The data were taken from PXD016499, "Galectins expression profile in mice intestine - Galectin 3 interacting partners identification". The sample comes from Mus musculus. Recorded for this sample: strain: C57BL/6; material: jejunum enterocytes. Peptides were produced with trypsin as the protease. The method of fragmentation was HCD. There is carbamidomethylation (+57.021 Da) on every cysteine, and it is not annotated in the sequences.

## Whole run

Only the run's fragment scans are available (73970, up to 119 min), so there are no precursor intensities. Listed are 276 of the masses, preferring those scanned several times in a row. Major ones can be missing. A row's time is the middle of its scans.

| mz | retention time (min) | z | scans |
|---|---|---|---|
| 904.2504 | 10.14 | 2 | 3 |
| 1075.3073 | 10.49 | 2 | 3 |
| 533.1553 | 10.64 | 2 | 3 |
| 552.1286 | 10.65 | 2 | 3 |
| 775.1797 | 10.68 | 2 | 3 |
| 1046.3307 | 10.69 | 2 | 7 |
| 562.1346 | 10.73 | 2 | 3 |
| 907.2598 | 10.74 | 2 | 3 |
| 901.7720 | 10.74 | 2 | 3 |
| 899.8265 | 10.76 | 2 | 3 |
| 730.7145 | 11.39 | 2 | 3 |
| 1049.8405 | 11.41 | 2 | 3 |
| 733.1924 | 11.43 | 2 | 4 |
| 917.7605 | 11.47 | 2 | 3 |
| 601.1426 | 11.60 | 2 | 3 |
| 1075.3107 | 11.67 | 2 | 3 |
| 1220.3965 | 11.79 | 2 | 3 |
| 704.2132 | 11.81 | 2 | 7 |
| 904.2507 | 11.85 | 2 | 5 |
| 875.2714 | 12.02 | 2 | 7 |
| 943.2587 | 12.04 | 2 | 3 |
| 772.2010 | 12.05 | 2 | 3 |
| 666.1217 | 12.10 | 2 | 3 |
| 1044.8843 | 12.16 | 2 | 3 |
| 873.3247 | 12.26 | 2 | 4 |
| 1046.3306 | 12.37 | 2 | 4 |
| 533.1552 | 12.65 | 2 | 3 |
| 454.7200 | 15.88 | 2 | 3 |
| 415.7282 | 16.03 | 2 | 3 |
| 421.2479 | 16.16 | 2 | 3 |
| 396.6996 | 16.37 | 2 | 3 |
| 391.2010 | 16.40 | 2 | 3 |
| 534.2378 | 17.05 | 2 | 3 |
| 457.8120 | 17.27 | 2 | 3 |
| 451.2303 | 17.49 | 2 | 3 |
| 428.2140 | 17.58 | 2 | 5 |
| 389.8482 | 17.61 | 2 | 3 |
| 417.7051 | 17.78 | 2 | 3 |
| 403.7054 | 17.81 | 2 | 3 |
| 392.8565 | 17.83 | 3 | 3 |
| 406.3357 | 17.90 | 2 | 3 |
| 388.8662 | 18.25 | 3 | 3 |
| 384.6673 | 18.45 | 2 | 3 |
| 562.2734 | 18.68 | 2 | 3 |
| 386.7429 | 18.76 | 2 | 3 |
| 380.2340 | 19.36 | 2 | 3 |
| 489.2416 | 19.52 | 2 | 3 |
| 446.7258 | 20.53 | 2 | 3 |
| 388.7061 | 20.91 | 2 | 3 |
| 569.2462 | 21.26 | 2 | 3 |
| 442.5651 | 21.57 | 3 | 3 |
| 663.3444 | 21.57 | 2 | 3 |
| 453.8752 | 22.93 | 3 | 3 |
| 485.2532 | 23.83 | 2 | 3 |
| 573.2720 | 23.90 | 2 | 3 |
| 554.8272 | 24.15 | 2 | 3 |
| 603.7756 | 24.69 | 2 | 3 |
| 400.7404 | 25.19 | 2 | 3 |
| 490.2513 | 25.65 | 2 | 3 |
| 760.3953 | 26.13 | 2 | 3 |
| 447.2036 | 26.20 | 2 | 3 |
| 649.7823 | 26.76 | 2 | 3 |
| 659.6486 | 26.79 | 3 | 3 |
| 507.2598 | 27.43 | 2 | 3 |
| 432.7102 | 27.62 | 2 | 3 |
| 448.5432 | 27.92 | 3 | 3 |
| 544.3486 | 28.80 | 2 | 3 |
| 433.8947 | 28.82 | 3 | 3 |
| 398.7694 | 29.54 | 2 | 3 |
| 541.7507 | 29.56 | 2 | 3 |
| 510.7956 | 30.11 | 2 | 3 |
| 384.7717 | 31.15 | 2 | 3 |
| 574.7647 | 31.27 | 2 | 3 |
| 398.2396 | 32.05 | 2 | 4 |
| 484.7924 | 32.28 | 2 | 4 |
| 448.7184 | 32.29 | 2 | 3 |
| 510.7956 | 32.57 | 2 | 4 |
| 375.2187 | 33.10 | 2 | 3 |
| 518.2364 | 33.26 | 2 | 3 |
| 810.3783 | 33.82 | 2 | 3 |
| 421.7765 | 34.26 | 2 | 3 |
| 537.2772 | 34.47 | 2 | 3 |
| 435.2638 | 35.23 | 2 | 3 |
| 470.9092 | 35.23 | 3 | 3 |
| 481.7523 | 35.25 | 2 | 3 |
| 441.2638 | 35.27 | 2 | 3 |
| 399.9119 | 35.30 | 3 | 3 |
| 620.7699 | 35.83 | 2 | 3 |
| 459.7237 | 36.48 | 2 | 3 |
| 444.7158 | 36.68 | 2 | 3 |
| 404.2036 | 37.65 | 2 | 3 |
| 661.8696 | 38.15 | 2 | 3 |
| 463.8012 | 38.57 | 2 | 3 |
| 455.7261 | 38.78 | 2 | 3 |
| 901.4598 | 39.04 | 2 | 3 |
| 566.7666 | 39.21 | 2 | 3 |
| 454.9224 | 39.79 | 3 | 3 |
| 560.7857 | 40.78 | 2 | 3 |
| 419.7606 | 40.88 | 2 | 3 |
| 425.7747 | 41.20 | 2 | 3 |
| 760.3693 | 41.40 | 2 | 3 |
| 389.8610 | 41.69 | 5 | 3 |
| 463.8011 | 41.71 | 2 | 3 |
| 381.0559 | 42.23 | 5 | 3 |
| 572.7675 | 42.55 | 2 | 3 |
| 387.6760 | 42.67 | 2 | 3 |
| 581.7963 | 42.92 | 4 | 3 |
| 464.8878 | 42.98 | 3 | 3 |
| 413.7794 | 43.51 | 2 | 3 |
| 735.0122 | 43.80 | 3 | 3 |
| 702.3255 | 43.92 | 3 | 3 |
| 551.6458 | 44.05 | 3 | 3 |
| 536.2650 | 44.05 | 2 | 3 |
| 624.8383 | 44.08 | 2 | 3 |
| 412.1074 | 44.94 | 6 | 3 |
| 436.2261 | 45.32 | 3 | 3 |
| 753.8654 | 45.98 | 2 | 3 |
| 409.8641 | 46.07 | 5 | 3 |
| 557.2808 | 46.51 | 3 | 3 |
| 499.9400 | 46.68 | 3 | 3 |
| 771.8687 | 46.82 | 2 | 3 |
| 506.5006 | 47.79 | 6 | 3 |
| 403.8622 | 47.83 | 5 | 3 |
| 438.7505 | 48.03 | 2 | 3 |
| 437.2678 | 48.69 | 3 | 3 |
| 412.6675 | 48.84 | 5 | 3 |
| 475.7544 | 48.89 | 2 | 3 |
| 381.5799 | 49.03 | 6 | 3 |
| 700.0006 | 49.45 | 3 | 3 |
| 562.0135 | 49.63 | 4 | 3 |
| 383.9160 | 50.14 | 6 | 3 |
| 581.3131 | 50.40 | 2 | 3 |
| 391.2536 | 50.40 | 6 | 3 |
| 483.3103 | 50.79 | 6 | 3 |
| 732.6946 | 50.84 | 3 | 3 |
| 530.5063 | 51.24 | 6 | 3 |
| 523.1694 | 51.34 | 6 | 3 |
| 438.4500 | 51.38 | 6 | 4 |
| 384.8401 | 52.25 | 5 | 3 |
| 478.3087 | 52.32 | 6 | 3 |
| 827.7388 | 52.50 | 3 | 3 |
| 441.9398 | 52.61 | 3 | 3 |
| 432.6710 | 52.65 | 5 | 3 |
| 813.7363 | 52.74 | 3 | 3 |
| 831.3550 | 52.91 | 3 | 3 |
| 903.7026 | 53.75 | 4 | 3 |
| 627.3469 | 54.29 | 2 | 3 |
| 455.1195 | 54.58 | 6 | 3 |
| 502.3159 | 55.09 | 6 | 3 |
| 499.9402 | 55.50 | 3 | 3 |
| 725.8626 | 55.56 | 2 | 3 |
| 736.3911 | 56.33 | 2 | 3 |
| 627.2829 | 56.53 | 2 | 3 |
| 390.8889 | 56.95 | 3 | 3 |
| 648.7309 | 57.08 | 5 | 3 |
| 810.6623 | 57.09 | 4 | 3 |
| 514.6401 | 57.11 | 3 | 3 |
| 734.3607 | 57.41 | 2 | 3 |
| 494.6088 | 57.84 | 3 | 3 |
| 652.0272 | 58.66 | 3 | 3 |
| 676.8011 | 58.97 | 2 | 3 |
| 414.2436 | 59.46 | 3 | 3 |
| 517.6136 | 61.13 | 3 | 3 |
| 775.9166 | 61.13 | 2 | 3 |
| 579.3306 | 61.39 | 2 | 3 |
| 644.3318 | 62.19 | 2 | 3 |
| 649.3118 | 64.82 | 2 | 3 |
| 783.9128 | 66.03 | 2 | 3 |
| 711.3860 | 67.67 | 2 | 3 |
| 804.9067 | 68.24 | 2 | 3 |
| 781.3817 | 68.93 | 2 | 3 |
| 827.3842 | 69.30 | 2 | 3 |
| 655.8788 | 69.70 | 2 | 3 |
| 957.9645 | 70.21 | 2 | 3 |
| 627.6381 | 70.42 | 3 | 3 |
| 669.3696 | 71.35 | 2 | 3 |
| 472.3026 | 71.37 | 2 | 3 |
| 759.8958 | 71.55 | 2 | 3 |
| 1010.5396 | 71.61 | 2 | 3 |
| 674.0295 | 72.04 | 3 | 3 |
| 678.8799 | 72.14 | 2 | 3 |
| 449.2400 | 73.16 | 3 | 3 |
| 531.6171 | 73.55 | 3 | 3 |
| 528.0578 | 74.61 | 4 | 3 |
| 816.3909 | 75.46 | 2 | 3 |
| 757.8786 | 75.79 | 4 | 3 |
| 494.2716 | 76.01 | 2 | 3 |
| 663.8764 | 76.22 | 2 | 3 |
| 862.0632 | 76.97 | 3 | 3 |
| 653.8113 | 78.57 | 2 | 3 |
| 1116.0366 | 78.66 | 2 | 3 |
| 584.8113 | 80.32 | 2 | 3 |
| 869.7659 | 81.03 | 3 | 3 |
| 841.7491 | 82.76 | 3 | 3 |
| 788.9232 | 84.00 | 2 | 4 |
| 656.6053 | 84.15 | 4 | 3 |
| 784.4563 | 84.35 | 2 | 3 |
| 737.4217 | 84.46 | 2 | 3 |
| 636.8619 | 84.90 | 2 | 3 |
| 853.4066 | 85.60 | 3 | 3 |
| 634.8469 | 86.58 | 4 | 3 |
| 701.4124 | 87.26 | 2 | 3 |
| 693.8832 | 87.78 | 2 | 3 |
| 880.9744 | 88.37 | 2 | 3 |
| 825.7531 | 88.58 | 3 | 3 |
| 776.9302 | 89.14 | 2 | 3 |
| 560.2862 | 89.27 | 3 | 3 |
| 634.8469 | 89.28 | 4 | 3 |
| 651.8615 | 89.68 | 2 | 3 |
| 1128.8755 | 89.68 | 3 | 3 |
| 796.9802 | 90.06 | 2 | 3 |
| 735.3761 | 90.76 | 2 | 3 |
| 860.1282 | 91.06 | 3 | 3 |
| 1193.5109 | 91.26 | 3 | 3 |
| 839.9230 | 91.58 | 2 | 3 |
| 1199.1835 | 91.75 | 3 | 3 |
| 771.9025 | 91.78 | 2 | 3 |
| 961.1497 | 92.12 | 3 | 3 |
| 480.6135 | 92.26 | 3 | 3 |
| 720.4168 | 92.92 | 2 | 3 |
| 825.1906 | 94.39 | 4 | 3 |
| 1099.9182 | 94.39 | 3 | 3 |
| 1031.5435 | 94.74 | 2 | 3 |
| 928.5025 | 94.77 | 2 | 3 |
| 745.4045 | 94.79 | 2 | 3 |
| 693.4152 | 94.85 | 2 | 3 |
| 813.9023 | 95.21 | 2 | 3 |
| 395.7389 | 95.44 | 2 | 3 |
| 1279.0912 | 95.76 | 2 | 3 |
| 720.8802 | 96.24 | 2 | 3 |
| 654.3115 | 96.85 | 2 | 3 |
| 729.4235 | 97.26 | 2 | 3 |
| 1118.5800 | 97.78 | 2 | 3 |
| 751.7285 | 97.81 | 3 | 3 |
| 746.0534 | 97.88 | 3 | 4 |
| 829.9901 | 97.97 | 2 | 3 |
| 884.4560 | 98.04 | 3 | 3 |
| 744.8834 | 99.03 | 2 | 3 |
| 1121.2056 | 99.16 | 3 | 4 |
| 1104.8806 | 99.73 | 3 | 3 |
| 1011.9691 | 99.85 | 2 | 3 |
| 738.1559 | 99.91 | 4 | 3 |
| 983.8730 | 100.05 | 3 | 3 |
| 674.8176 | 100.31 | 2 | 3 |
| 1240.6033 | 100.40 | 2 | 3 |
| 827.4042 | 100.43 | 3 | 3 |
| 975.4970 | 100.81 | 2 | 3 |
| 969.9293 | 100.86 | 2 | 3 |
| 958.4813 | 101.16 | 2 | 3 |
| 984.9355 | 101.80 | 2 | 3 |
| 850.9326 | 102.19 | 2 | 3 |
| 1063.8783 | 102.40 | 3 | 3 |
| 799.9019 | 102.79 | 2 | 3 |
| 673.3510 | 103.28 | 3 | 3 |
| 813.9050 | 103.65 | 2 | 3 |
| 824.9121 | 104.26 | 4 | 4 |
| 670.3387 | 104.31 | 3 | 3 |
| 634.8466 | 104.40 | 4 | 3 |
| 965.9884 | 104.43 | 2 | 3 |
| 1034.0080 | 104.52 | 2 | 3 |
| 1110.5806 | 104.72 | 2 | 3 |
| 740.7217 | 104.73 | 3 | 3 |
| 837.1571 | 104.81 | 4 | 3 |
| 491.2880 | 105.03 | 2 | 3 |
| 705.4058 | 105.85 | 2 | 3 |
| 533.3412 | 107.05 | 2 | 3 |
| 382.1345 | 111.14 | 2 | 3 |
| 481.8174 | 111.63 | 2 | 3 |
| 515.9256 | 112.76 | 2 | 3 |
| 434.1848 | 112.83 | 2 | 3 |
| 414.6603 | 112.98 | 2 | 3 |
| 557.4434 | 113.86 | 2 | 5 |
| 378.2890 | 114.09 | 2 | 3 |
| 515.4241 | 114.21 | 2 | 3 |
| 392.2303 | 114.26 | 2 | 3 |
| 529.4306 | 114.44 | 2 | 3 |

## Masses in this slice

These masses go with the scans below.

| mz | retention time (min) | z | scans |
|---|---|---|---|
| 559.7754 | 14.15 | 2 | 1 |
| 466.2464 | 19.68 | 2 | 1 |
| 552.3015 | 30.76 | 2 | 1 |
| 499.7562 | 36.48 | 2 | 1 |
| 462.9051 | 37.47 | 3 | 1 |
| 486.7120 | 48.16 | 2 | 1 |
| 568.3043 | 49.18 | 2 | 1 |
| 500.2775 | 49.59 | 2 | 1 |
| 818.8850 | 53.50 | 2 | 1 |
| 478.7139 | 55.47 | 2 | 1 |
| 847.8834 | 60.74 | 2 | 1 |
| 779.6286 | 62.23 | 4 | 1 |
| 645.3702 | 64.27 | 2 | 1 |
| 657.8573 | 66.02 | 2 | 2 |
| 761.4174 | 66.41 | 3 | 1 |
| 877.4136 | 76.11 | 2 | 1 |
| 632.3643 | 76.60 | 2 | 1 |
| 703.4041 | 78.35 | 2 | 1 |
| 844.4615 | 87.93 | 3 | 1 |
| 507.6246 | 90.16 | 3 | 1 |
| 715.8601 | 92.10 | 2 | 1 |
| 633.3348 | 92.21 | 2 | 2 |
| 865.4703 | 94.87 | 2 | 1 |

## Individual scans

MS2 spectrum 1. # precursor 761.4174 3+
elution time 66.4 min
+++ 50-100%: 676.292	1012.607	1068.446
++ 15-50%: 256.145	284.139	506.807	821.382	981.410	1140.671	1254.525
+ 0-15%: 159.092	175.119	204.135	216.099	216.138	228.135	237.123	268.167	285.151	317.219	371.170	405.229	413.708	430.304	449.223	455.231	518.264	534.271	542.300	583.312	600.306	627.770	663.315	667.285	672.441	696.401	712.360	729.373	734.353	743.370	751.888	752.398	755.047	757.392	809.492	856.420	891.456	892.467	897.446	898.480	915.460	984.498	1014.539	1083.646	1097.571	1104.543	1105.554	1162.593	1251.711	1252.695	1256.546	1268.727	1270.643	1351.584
Potential peptides: {"SSKPAASQSAVQGAPGSVLEILGK": "90%"}
Peak assignments:
204.135,y2
317.219,y3
413.708,b9-H2O^2+
430.304,y4
449.223,b10-H2O^2+
506.807,y10^2+
542.300,b6
583.312,PGSVLE internal
600.306,b13^2+
672.441,y6
757.392,b8
897.446,b10-H2O
915.460,b10
1012.607,y10
1014.539,b11
1083.646,y11
1140.671,y12
1251.711,y13-NH3
1268.727,y13
1270.643,b14

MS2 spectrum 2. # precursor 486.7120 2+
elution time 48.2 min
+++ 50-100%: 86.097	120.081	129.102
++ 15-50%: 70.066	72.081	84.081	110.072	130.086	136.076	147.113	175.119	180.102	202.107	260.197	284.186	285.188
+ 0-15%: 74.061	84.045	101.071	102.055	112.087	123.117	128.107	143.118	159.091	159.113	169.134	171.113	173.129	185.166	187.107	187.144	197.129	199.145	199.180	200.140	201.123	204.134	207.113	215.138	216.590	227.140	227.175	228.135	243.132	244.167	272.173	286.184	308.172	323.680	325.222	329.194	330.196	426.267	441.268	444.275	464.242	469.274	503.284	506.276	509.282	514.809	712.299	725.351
Potential peptides: {"LM(ox)MDFDGK": "65%", "LMM(ox)DFDGK": "25%"}
Peak assignments (best match):
84.081,immonium K-NH3
86.097,immonium L/I
120.081,immonium F
129.102,y1-H2O
130.086,y1-NH3
147.113,y1
187.107,y2-NH3
197.129,b2-CH4SO
204.134,y2
712.299,y6

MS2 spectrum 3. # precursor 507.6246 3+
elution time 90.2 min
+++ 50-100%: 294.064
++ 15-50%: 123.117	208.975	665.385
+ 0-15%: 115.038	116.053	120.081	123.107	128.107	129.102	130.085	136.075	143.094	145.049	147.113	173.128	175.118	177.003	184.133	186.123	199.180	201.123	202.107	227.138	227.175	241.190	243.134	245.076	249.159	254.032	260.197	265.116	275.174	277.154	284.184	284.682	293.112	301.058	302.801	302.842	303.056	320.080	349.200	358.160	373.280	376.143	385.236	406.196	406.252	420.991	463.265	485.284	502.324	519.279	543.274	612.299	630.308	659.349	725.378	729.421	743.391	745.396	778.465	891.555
Potential peptides: {"GKDELSLLYELLK": "99%"}
Peak assignments:
129.102,y1-H2O
130.085,y1-NH3
136.075,immonium Y
147.113,y1
186.123,b2
260.197,y2
358.160,DEL internal
373.280,y3
406.196,LYE internal
502.324,y4
519.279,LLYE internal
543.274,b5
612.299,b6-H2O
630.308,b6
665.385,y5
725.378,b7-H2O
743.391,b7
778.465,y6
891.555,y7

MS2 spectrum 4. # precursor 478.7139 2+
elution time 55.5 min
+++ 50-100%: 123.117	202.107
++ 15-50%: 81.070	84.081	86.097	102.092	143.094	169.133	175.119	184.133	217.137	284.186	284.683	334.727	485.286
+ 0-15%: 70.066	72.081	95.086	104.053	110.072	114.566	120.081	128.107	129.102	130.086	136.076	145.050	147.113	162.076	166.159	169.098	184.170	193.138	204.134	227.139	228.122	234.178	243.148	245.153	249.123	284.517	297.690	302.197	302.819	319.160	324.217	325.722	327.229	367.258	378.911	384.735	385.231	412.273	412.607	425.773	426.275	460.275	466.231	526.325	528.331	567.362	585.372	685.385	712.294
Potential peptides: {"LMMDFDGK": "99%"}
Peak assignments:
84.081,immonium K-NH3
86.097,immonium L/I
104.053,immonium M
120.081,immonium F
129.102,y1-H2O
130.086,y1-NH3
147.113,y1
204.134,y2
217.137,a2
319.160,y3
466.231,y4
712.294,y6

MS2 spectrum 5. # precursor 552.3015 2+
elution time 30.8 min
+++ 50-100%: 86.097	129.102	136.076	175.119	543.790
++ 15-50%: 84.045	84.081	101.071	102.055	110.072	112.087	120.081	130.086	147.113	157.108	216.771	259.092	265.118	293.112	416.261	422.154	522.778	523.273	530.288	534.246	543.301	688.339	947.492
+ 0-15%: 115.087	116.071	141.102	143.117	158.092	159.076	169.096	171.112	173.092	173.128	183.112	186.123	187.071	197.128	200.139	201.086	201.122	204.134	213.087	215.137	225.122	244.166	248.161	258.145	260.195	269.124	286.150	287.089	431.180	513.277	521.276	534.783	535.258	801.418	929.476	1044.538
Potential peptides: {"RPTFGELQR": "99%"}
Peak assignments:
84.045,immonium E-H2O
86.097,immonium L/I
101.071,immonium Q
102.055,immonium E
112.087,immonium R-NH3
120.081,immonium F
157.108,y1-H2O
158.092,y1-NH3
175.119,y1
286.150,y2-NH3
416.261,y3
543.301,p-H2O^2+
543.790,p-NH3^2+
688.339,b6
801.418,b7
929.476,b8
947.492,y8

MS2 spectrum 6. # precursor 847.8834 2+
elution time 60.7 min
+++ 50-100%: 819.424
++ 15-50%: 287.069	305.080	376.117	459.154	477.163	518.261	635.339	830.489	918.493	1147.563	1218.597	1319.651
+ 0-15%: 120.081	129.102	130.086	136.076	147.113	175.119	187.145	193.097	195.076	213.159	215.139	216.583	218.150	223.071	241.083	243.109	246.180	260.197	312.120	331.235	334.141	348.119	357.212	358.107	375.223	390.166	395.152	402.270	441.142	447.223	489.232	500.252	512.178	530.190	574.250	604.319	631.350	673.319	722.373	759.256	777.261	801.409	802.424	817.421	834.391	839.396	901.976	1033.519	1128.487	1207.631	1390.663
Potential peptides: {"(ac)-M(ox)DATANDVPSPYEVK": "80%"}
Peak assignments:
129.102,y1-H2O
130.086,y1-NH3
136.076,immonium Y
147.113,y1
241.083,b2-CH4SO
246.180,y2
287.069,b2-H2O
305.080,b2
312.120,b3-CH4SO
348.119,a3
357.212,y3-H2O
358.107,b3-H2O
375.223,y3
376.117,b3
390.166,PYE internal
459.154,b4-H2O
477.163,b4
489.232,PYEV internal
530.190,b5-H2O
574.250,PSPYE internal
635.339,y5
673.319,PSPYEV internal
722.373,y6
759.256,b7-H2O
801.409,y7-H2O
819.424,y7
918.493,y8
1033.519,y9
1147.563,y10
1218.597,y11
1319.651,y12

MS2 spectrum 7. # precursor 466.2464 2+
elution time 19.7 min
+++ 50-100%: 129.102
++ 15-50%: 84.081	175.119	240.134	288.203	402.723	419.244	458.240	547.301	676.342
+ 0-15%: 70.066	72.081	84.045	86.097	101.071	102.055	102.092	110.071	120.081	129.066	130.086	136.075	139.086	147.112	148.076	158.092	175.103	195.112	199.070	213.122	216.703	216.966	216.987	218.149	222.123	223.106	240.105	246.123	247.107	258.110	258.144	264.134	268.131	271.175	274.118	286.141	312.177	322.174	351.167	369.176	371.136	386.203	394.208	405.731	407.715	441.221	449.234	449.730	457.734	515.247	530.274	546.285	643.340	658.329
Potential peptides: {"KEQEELR": "95%"}
Peak assignments:
84.045,immonium E-H2O
84.081,immonium K-NH3
86.097,immonium L/I
101.071,immonium Q
102.055,immonium E
158.092,y1-NH3
175.119,y1
240.134,b2-H2O
258.144,b2
271.175,y2-NH3
288.203,y2
369.176,b3-NH3
386.203,b3
457.734,p-NH3^2+
515.247,b4
546.285,y4

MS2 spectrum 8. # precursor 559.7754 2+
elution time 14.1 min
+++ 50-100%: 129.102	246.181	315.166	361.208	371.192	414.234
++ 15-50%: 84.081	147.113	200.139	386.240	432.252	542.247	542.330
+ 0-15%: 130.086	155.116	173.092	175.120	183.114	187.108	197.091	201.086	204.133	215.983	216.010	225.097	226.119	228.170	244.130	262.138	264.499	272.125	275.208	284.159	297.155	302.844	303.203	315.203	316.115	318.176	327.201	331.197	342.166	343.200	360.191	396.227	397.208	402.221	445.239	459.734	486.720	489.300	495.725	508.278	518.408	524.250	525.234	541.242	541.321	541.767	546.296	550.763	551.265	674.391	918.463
Potential peptides: {"AEDEKQRDK": "90%"}
Peak assignments:
84.081,immonium K-NH3
129.102,y1-H2O
130.086,y1-NH3
147.113,y1
173.092,a2
201.086,b2
244.130,y2-H2O
262.138,y2
316.115,b3
402.221,y6^2+
459.734,y7^2+
486.720,b8^2+
524.250,y8^2+
546.296,y4
550.763,p-H2O^2+
551.265,p-NH3^2+
674.391,y5
918.463,y7

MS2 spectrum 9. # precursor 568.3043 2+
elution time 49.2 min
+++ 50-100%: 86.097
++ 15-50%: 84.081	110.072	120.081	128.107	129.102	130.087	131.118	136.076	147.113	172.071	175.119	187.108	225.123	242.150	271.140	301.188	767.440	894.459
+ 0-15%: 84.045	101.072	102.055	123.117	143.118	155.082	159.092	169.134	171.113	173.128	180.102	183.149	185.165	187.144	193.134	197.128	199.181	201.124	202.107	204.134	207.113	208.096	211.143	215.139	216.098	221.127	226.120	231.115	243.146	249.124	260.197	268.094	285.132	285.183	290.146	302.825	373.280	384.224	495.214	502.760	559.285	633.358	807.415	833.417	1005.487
Potential peptides: {"LQSSSMELLK": "99%"}
Peak assignments:
84.045,immonium E-H2O
84.081,immonium K-NH3
86.097,immonium L/I
101.072,immonium Q
102.055,immonium E
129.102,y1-H2O
130.087,y1-NH3
147.113,y1
225.123,b2-NH3
242.150,b2
260.197,y2
301.188,a3
373.280,y3
502.760,y9-H2O^2+
633.358,y5
894.459,y8
1005.487,y9-NH3

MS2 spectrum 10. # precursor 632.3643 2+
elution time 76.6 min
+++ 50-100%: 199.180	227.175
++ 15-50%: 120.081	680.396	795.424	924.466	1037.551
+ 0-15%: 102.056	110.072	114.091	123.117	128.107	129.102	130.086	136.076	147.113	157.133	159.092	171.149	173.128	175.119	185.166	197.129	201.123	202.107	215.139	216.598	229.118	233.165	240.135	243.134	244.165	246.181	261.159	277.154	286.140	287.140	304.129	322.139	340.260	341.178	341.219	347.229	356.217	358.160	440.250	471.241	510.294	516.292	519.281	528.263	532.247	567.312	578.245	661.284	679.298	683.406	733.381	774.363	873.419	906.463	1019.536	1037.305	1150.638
Potential peptides: {"LLLEDLGYTVK": "99%"}
Peak assignments:
102.056,immonium E
129.102,y1-H2O
130.086,y1-NH3
136.076,immonium Y
147.113,y1
173.128,TV-CO internal
199.180,a2
201.123,TV internal
215.139,LE-CO internal
227.175,b2
229.118,DL internal
243.134,LE internal
246.181,y2
286.140,DLG internal
304.129,GYT-H2O internal
322.139,GYT internal
340.260,b3
347.229,y3
356.217,LLE internal
358.160,LED internal
471.241,LLED internal
510.294,y4
519.281,y9^2+
567.312,y5
680.396,y6
795.424,y7
906.463,y8-H2O
924.466,y8
1019.536,y9-H2O
1037.551,y9
1150.638,y10

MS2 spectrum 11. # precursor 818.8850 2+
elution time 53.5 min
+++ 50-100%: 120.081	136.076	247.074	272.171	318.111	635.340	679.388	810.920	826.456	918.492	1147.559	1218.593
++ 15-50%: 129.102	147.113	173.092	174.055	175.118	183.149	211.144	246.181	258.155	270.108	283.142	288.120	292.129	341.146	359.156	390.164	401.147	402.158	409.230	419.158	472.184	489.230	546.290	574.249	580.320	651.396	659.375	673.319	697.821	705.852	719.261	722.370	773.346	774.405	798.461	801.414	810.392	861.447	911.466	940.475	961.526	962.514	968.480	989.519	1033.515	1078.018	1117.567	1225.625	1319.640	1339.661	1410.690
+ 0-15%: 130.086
Potential peptides: {"MDATANDVPSPYEVK": "90%"}
Peak assignments:
129.102,y1-H2O
130.086,y1-NH3
136.076,immonium Y
147.113,y1
246.181,y2
247.074,b2
270.108,DAT-H2O internal
288.120,DAT internal
318.111,b3
359.156,DATA internal
390.164,PYE internal
401.147,b4-H2O
402.158,TAND internal
419.158,b4
472.184,b5-H2O
489.230,PYEV internal
574.249,PSPYE internal
635.340,y5
673.319,PSPYEV internal
719.261,b7
722.370,y6
801.414,y7-H2O
918.492,y8
1033.515,y9
1147.559,y10
1218.593,y11
1319.640,y12

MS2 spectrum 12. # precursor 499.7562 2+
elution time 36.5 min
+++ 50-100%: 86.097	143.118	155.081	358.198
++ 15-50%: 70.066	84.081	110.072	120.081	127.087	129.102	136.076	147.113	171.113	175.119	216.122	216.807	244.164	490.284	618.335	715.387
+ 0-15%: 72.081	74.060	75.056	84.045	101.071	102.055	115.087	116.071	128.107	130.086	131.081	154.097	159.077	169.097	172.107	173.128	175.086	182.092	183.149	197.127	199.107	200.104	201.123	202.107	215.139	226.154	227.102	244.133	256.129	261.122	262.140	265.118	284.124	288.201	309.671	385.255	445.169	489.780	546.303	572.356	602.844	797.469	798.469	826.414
Potential peptides: {"GPEPPAFQR": "95%"}
Peak assignments:
70.066,immonium P
84.045,immonium E-H2O
101.071,immonium Q
102.055,immonium E
120.081,immonium F
127.087,a2
155.081,b2
175.119,y1
256.129,a3
284.124,b3
309.671,y5^2+
358.198,y6^2+
618.335,y5
715.387,y6
826.414,y7-H2O

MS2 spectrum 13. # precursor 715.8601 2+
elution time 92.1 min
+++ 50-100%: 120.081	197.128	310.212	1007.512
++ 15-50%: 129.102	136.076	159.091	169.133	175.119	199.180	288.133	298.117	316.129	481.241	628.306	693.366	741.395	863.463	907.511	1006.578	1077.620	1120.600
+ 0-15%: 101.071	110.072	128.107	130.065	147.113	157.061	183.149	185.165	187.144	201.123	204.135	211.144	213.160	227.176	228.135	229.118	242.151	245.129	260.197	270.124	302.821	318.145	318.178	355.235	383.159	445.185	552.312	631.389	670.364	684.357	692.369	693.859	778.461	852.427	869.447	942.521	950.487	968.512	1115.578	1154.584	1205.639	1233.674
Potential peptides: {"EWFVQLFYNGK": "99%"}
Peak assignments:
101.071,immonium Q
120.081,immonium F
129.102,y1-H2O
136.076,immonium Y
147.113,y1
159.091,immonium W
204.135,y2
288.133,a2
298.117,b2-H2O
316.129,b2
318.178,y3
445.185,b3-H2O
481.241,y4
628.306,y5
741.395,y6
852.427,y7-NH3
869.447,y7
950.487,b7
968.512,y8
1115.578,y9
Further peaks fit a co-eluting peptide: ILQAVEFPFLVR/2 at m/z 716.42, with y1 175.119, b2 227.176, b3 355.235, y6 778.461, y7 907.511, y8 1006.578

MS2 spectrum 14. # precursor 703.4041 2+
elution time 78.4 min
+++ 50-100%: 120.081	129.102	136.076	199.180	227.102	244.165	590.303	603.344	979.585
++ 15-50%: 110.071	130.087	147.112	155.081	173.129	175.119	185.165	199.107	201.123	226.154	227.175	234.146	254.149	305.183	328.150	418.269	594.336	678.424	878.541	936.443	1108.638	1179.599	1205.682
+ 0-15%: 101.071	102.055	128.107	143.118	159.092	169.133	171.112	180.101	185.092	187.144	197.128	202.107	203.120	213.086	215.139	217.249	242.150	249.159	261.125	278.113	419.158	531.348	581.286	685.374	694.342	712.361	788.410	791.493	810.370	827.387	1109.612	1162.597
Potential peptides: {"LSPETSLFIIASK": "99%"}
Peak assignments:
102.055,immonium E
120.081,immonium F
129.102,y1-H2O
130.087,y1-NH3
147.112,y1
173.129,a2
201.123,b2
234.146,y2
305.183,y3
328.150,PET internal
418.269,y4
531.348,y5
594.336,y11-H2O^2+
603.344,y11^2+
678.424,y6
791.493,y7
878.541,y8
979.585,y9
1108.638,y10
1205.682,y11

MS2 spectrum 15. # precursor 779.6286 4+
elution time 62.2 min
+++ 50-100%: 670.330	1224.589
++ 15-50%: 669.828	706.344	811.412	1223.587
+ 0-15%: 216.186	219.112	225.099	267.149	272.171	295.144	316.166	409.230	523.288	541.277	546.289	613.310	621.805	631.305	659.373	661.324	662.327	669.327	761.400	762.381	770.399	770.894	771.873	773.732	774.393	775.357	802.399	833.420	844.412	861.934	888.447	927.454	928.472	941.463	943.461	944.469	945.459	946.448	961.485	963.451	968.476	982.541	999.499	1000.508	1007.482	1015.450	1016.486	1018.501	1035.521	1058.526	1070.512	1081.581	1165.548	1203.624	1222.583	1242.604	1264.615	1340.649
Potential peptides: no confident match

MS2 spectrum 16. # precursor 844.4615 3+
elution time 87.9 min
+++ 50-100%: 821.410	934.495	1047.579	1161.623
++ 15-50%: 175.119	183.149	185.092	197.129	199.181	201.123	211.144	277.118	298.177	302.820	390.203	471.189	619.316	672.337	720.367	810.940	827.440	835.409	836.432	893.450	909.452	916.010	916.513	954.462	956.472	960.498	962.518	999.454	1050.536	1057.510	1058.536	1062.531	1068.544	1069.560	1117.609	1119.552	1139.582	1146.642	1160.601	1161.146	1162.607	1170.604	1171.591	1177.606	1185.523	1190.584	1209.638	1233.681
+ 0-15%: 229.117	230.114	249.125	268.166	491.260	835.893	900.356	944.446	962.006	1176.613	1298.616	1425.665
Potential peptides: {"IPSPTLFGEDIKSVLLTTQSQTR": "99%"}
Peak assignments:
175.119,y1
183.149,a2
211.144,b2
298.177,b3
491.260,y4
619.316,y5
720.367,y6
821.410,y7
934.495,y8
962.006,y17^2+
1047.579,y9
1057.510,b10
1117.609,y20^2+
1146.642,y10
1170.604,b11
1209.638,y22^2+
1233.681,y11

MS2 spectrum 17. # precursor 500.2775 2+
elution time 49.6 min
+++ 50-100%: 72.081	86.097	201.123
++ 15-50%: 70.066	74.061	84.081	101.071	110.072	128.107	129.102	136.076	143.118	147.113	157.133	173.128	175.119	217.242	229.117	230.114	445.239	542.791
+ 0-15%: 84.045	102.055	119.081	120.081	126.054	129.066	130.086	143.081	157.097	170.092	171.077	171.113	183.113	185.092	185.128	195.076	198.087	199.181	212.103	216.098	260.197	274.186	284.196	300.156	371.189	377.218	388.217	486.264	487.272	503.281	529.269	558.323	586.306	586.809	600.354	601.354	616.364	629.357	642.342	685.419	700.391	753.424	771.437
Potential peptides: {"DLAAALGPGSK": "99%"}
Peak assignments:
70.066,immonium P
84.081,immonium K-NH3
86.097,immonium L/I
129.102,y1-H2O
130.086,y1-NH3
147.113,y1
201.123,a2
212.103,GPG internal
229.117,b2
300.156,b3
371.189,b4
377.218,y9-H2O^2+
388.217,y4
445.239,y5
558.323,y6
629.357,y7
700.391,y8
753.424,y9-H2O
771.437,y9

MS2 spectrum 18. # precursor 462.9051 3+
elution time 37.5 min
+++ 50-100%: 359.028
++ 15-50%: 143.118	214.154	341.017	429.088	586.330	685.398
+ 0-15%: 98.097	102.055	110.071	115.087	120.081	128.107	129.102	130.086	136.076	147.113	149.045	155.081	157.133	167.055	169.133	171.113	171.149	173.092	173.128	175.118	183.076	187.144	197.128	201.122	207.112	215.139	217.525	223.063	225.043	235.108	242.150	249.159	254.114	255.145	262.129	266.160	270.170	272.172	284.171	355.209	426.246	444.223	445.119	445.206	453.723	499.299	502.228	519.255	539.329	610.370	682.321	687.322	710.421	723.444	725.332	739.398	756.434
Potential peptides: {"(ac)-KSNFEEALAAHK": "65%", "K(ac)SNFEEALAAHK": "5%"}
Peak assignments (best match):
102.055,immonium E
110.071,immonium H
120.081,immonium F
129.102,y1-H2O
130.086,y1-NH3
143.118,a1
147.113,y1
171.113,b1
266.160,y2-H2O
270.170,y5^2+
284.171,y2
355.209,y3
426.246,y4
502.228,b4-NH3
519.255,b4
539.329,y5
610.370,y6

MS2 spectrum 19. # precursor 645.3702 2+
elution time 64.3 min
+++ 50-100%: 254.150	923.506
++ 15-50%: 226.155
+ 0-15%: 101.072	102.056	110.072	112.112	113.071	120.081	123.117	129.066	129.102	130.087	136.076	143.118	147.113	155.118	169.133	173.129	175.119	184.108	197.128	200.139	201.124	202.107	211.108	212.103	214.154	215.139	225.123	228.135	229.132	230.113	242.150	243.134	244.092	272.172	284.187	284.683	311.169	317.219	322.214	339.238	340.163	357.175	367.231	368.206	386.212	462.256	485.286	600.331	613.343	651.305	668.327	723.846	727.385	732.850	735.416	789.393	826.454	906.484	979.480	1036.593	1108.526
Potential peptides: {"(+26)-LNIPVNQVNPR": "85%"}
Peak assignments:
101.072,immonium Q
112.112,a1
169.133,PV-CO internal
175.119,y1
184.108,NP-CO internal
197.128,PV internal
200.139,NI-CO internal
212.103,NP internal
226.155,a2
228.135,NI internal
254.150,b2
272.172,y2
311.169,PVN internal
339.238,a3
367.231,b3
368.206,y3-H2O
386.212,y3
462.256,y8^2+
485.286,y4
613.343,y5
727.385,y6
826.454,y7
906.484,y8-NH3
923.506,y8
1036.593,y9

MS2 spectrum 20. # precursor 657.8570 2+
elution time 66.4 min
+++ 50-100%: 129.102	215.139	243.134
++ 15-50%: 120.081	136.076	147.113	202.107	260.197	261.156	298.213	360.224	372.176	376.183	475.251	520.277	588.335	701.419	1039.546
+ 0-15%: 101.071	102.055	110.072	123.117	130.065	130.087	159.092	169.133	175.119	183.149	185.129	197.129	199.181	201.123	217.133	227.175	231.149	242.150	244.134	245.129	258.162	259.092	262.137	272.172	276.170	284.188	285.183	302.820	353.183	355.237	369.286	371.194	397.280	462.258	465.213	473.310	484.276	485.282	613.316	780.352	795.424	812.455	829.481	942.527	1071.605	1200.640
Potential peptides: {"KFPFGYISDLK": "99%"}
Peak assignments:
120.081,immonium F
129.102,y1-H2O
130.087,y1-NH3
136.076,immonium Y
147.113,y1
258.162,b2-H2O
260.197,y2
276.170,b2
462.258,y4
465.213,PFGY internal
520.277,y9^2+
795.424,y7
1039.546,y9
Further peaks fit a co-eluting peptide: IEELQLIVNDK/2 at m/z 657.37, with b2 243.134, b3 372.176, y3 376.183, y4 475.251, y5 588.335, b5 613.316, y6 701.419, y7 829.481, y9 1071.605, y10 1200.640

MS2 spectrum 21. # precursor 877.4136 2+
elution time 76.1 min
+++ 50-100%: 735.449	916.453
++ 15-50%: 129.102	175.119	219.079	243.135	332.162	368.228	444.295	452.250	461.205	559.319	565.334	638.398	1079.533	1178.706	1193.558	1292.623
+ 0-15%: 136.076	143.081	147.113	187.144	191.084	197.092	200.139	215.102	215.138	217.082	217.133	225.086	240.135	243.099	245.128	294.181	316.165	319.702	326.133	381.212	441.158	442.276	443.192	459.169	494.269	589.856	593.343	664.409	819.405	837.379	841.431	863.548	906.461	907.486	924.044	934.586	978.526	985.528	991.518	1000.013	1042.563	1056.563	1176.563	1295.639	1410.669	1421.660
Potential peptides: {"(fo)-ETAETDTAEQVVASFK": "20%", "ET(fo)AETDTAEQVVASFK": "15%"}
Peak assignments (best match):
129.102,y1-H2O
147.113,y1
294.181,y2
381.212,y3
441.158,b4-H2O
452.250,y4
459.169,b4
907.486,y8
978.526,y9
1295.639,y12

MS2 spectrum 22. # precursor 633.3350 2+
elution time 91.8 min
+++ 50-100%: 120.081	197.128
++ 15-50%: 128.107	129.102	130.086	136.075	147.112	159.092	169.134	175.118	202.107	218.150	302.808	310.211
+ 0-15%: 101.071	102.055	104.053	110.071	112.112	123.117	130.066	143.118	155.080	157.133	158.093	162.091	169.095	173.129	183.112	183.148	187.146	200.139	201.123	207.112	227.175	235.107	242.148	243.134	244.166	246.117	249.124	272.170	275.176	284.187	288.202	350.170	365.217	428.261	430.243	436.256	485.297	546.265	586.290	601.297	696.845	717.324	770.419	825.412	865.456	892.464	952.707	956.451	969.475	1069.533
Potential peptides: {"(+26)-LGLMEM(ox)IAFAK": "80%", "(+26)-LGLM(ox)EMIAFAK": "10%"}
Peak assignments (best match):
102.055,immonium E
104.053,immonium M
112.112,a1
120.081,immonium F
129.102,y1-H2O
130.086,y1-NH3
147.112,y1
169.134,a2
197.128,b2
200.139,y2-H2O
201.123,y2-NH3
218.150,y2
275.176,y5^2+
310.211,b3
365.217,y3
436.256,y4
717.324,b6
825.412,y7
956.451,y8
1069.533,y9

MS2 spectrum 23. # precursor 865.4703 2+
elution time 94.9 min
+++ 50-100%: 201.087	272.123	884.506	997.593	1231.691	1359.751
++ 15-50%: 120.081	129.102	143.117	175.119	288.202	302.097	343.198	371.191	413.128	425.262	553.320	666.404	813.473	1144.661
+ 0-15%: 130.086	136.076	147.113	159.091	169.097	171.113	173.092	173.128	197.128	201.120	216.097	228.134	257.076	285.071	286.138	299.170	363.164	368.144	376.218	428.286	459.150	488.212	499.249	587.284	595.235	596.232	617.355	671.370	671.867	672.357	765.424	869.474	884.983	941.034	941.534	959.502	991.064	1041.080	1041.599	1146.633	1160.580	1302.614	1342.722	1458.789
Potential peptides: {"AEAVQSFLAFIQHLR": "99%"}
Peak assignments:
120.081,immonium F
143.117,AV-CO internal
171.113,AV internal
173.092,a2
175.119,y1
201.087,b2
216.097,QS internal
228.134,VQ internal
272.123,b3
288.202,y2
299.170,AVQ internal
343.198,a4
363.164,QSF internal
371.191,b4
425.262,y3
499.249,b5
553.320,y4
666.404,y5
671.370,y11-H2O^2+
671.867,y11-NH3^2+
765.424,y13^2+
813.473,y6
884.506,y7
997.593,y8
1144.661,y9
1231.691,y10
1342.722,y11-NH3
1359.751,y11

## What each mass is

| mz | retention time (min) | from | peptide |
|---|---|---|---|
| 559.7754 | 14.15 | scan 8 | AEDEKQRDK |
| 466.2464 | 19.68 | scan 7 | KEQEELR |
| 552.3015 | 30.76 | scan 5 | RPTFGELQR |
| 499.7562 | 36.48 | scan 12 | GPEPPAFQR |
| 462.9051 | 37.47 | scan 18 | (ac)-KSNFEEALAAHK (uncertain) |
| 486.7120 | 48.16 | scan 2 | LM(ox)MDFDGK (site uncertain) |
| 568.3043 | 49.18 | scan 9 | LQSSSMELLK |
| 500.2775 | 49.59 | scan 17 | DLAAALGPGSK |
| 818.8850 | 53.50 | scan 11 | MDATANDVPSPYEVK |
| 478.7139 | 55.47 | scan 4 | LMMDFDGK |
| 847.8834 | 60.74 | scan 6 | (ac)-M(ox)DATANDVPSPYEVK (uncertain) |
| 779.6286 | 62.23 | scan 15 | unlabelled |
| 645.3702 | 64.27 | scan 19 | (+26)-LNIPVNQVNPR |
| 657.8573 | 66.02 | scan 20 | KFPFGYISDLK |
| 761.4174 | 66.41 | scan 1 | SSKPAASQSAVQGAPGSVLEILGK |
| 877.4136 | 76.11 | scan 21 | (fo)-ETAETDTAEQVVASFK (only a guess) |
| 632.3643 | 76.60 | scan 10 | LLLEDLGYTVK |
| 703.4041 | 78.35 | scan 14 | LSPETSLFIIASK |
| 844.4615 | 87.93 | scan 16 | IPSPTLFGEDIKSVLLTTQSQTR |
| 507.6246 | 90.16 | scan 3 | GKDELSLLYELLK |
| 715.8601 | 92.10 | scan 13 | EWFVQLFYNGK |
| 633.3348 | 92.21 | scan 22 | (+26)-LGLMEM(ox)IAFAK (site uncertain) |
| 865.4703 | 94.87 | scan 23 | AEAVQSFLAFIQHLR |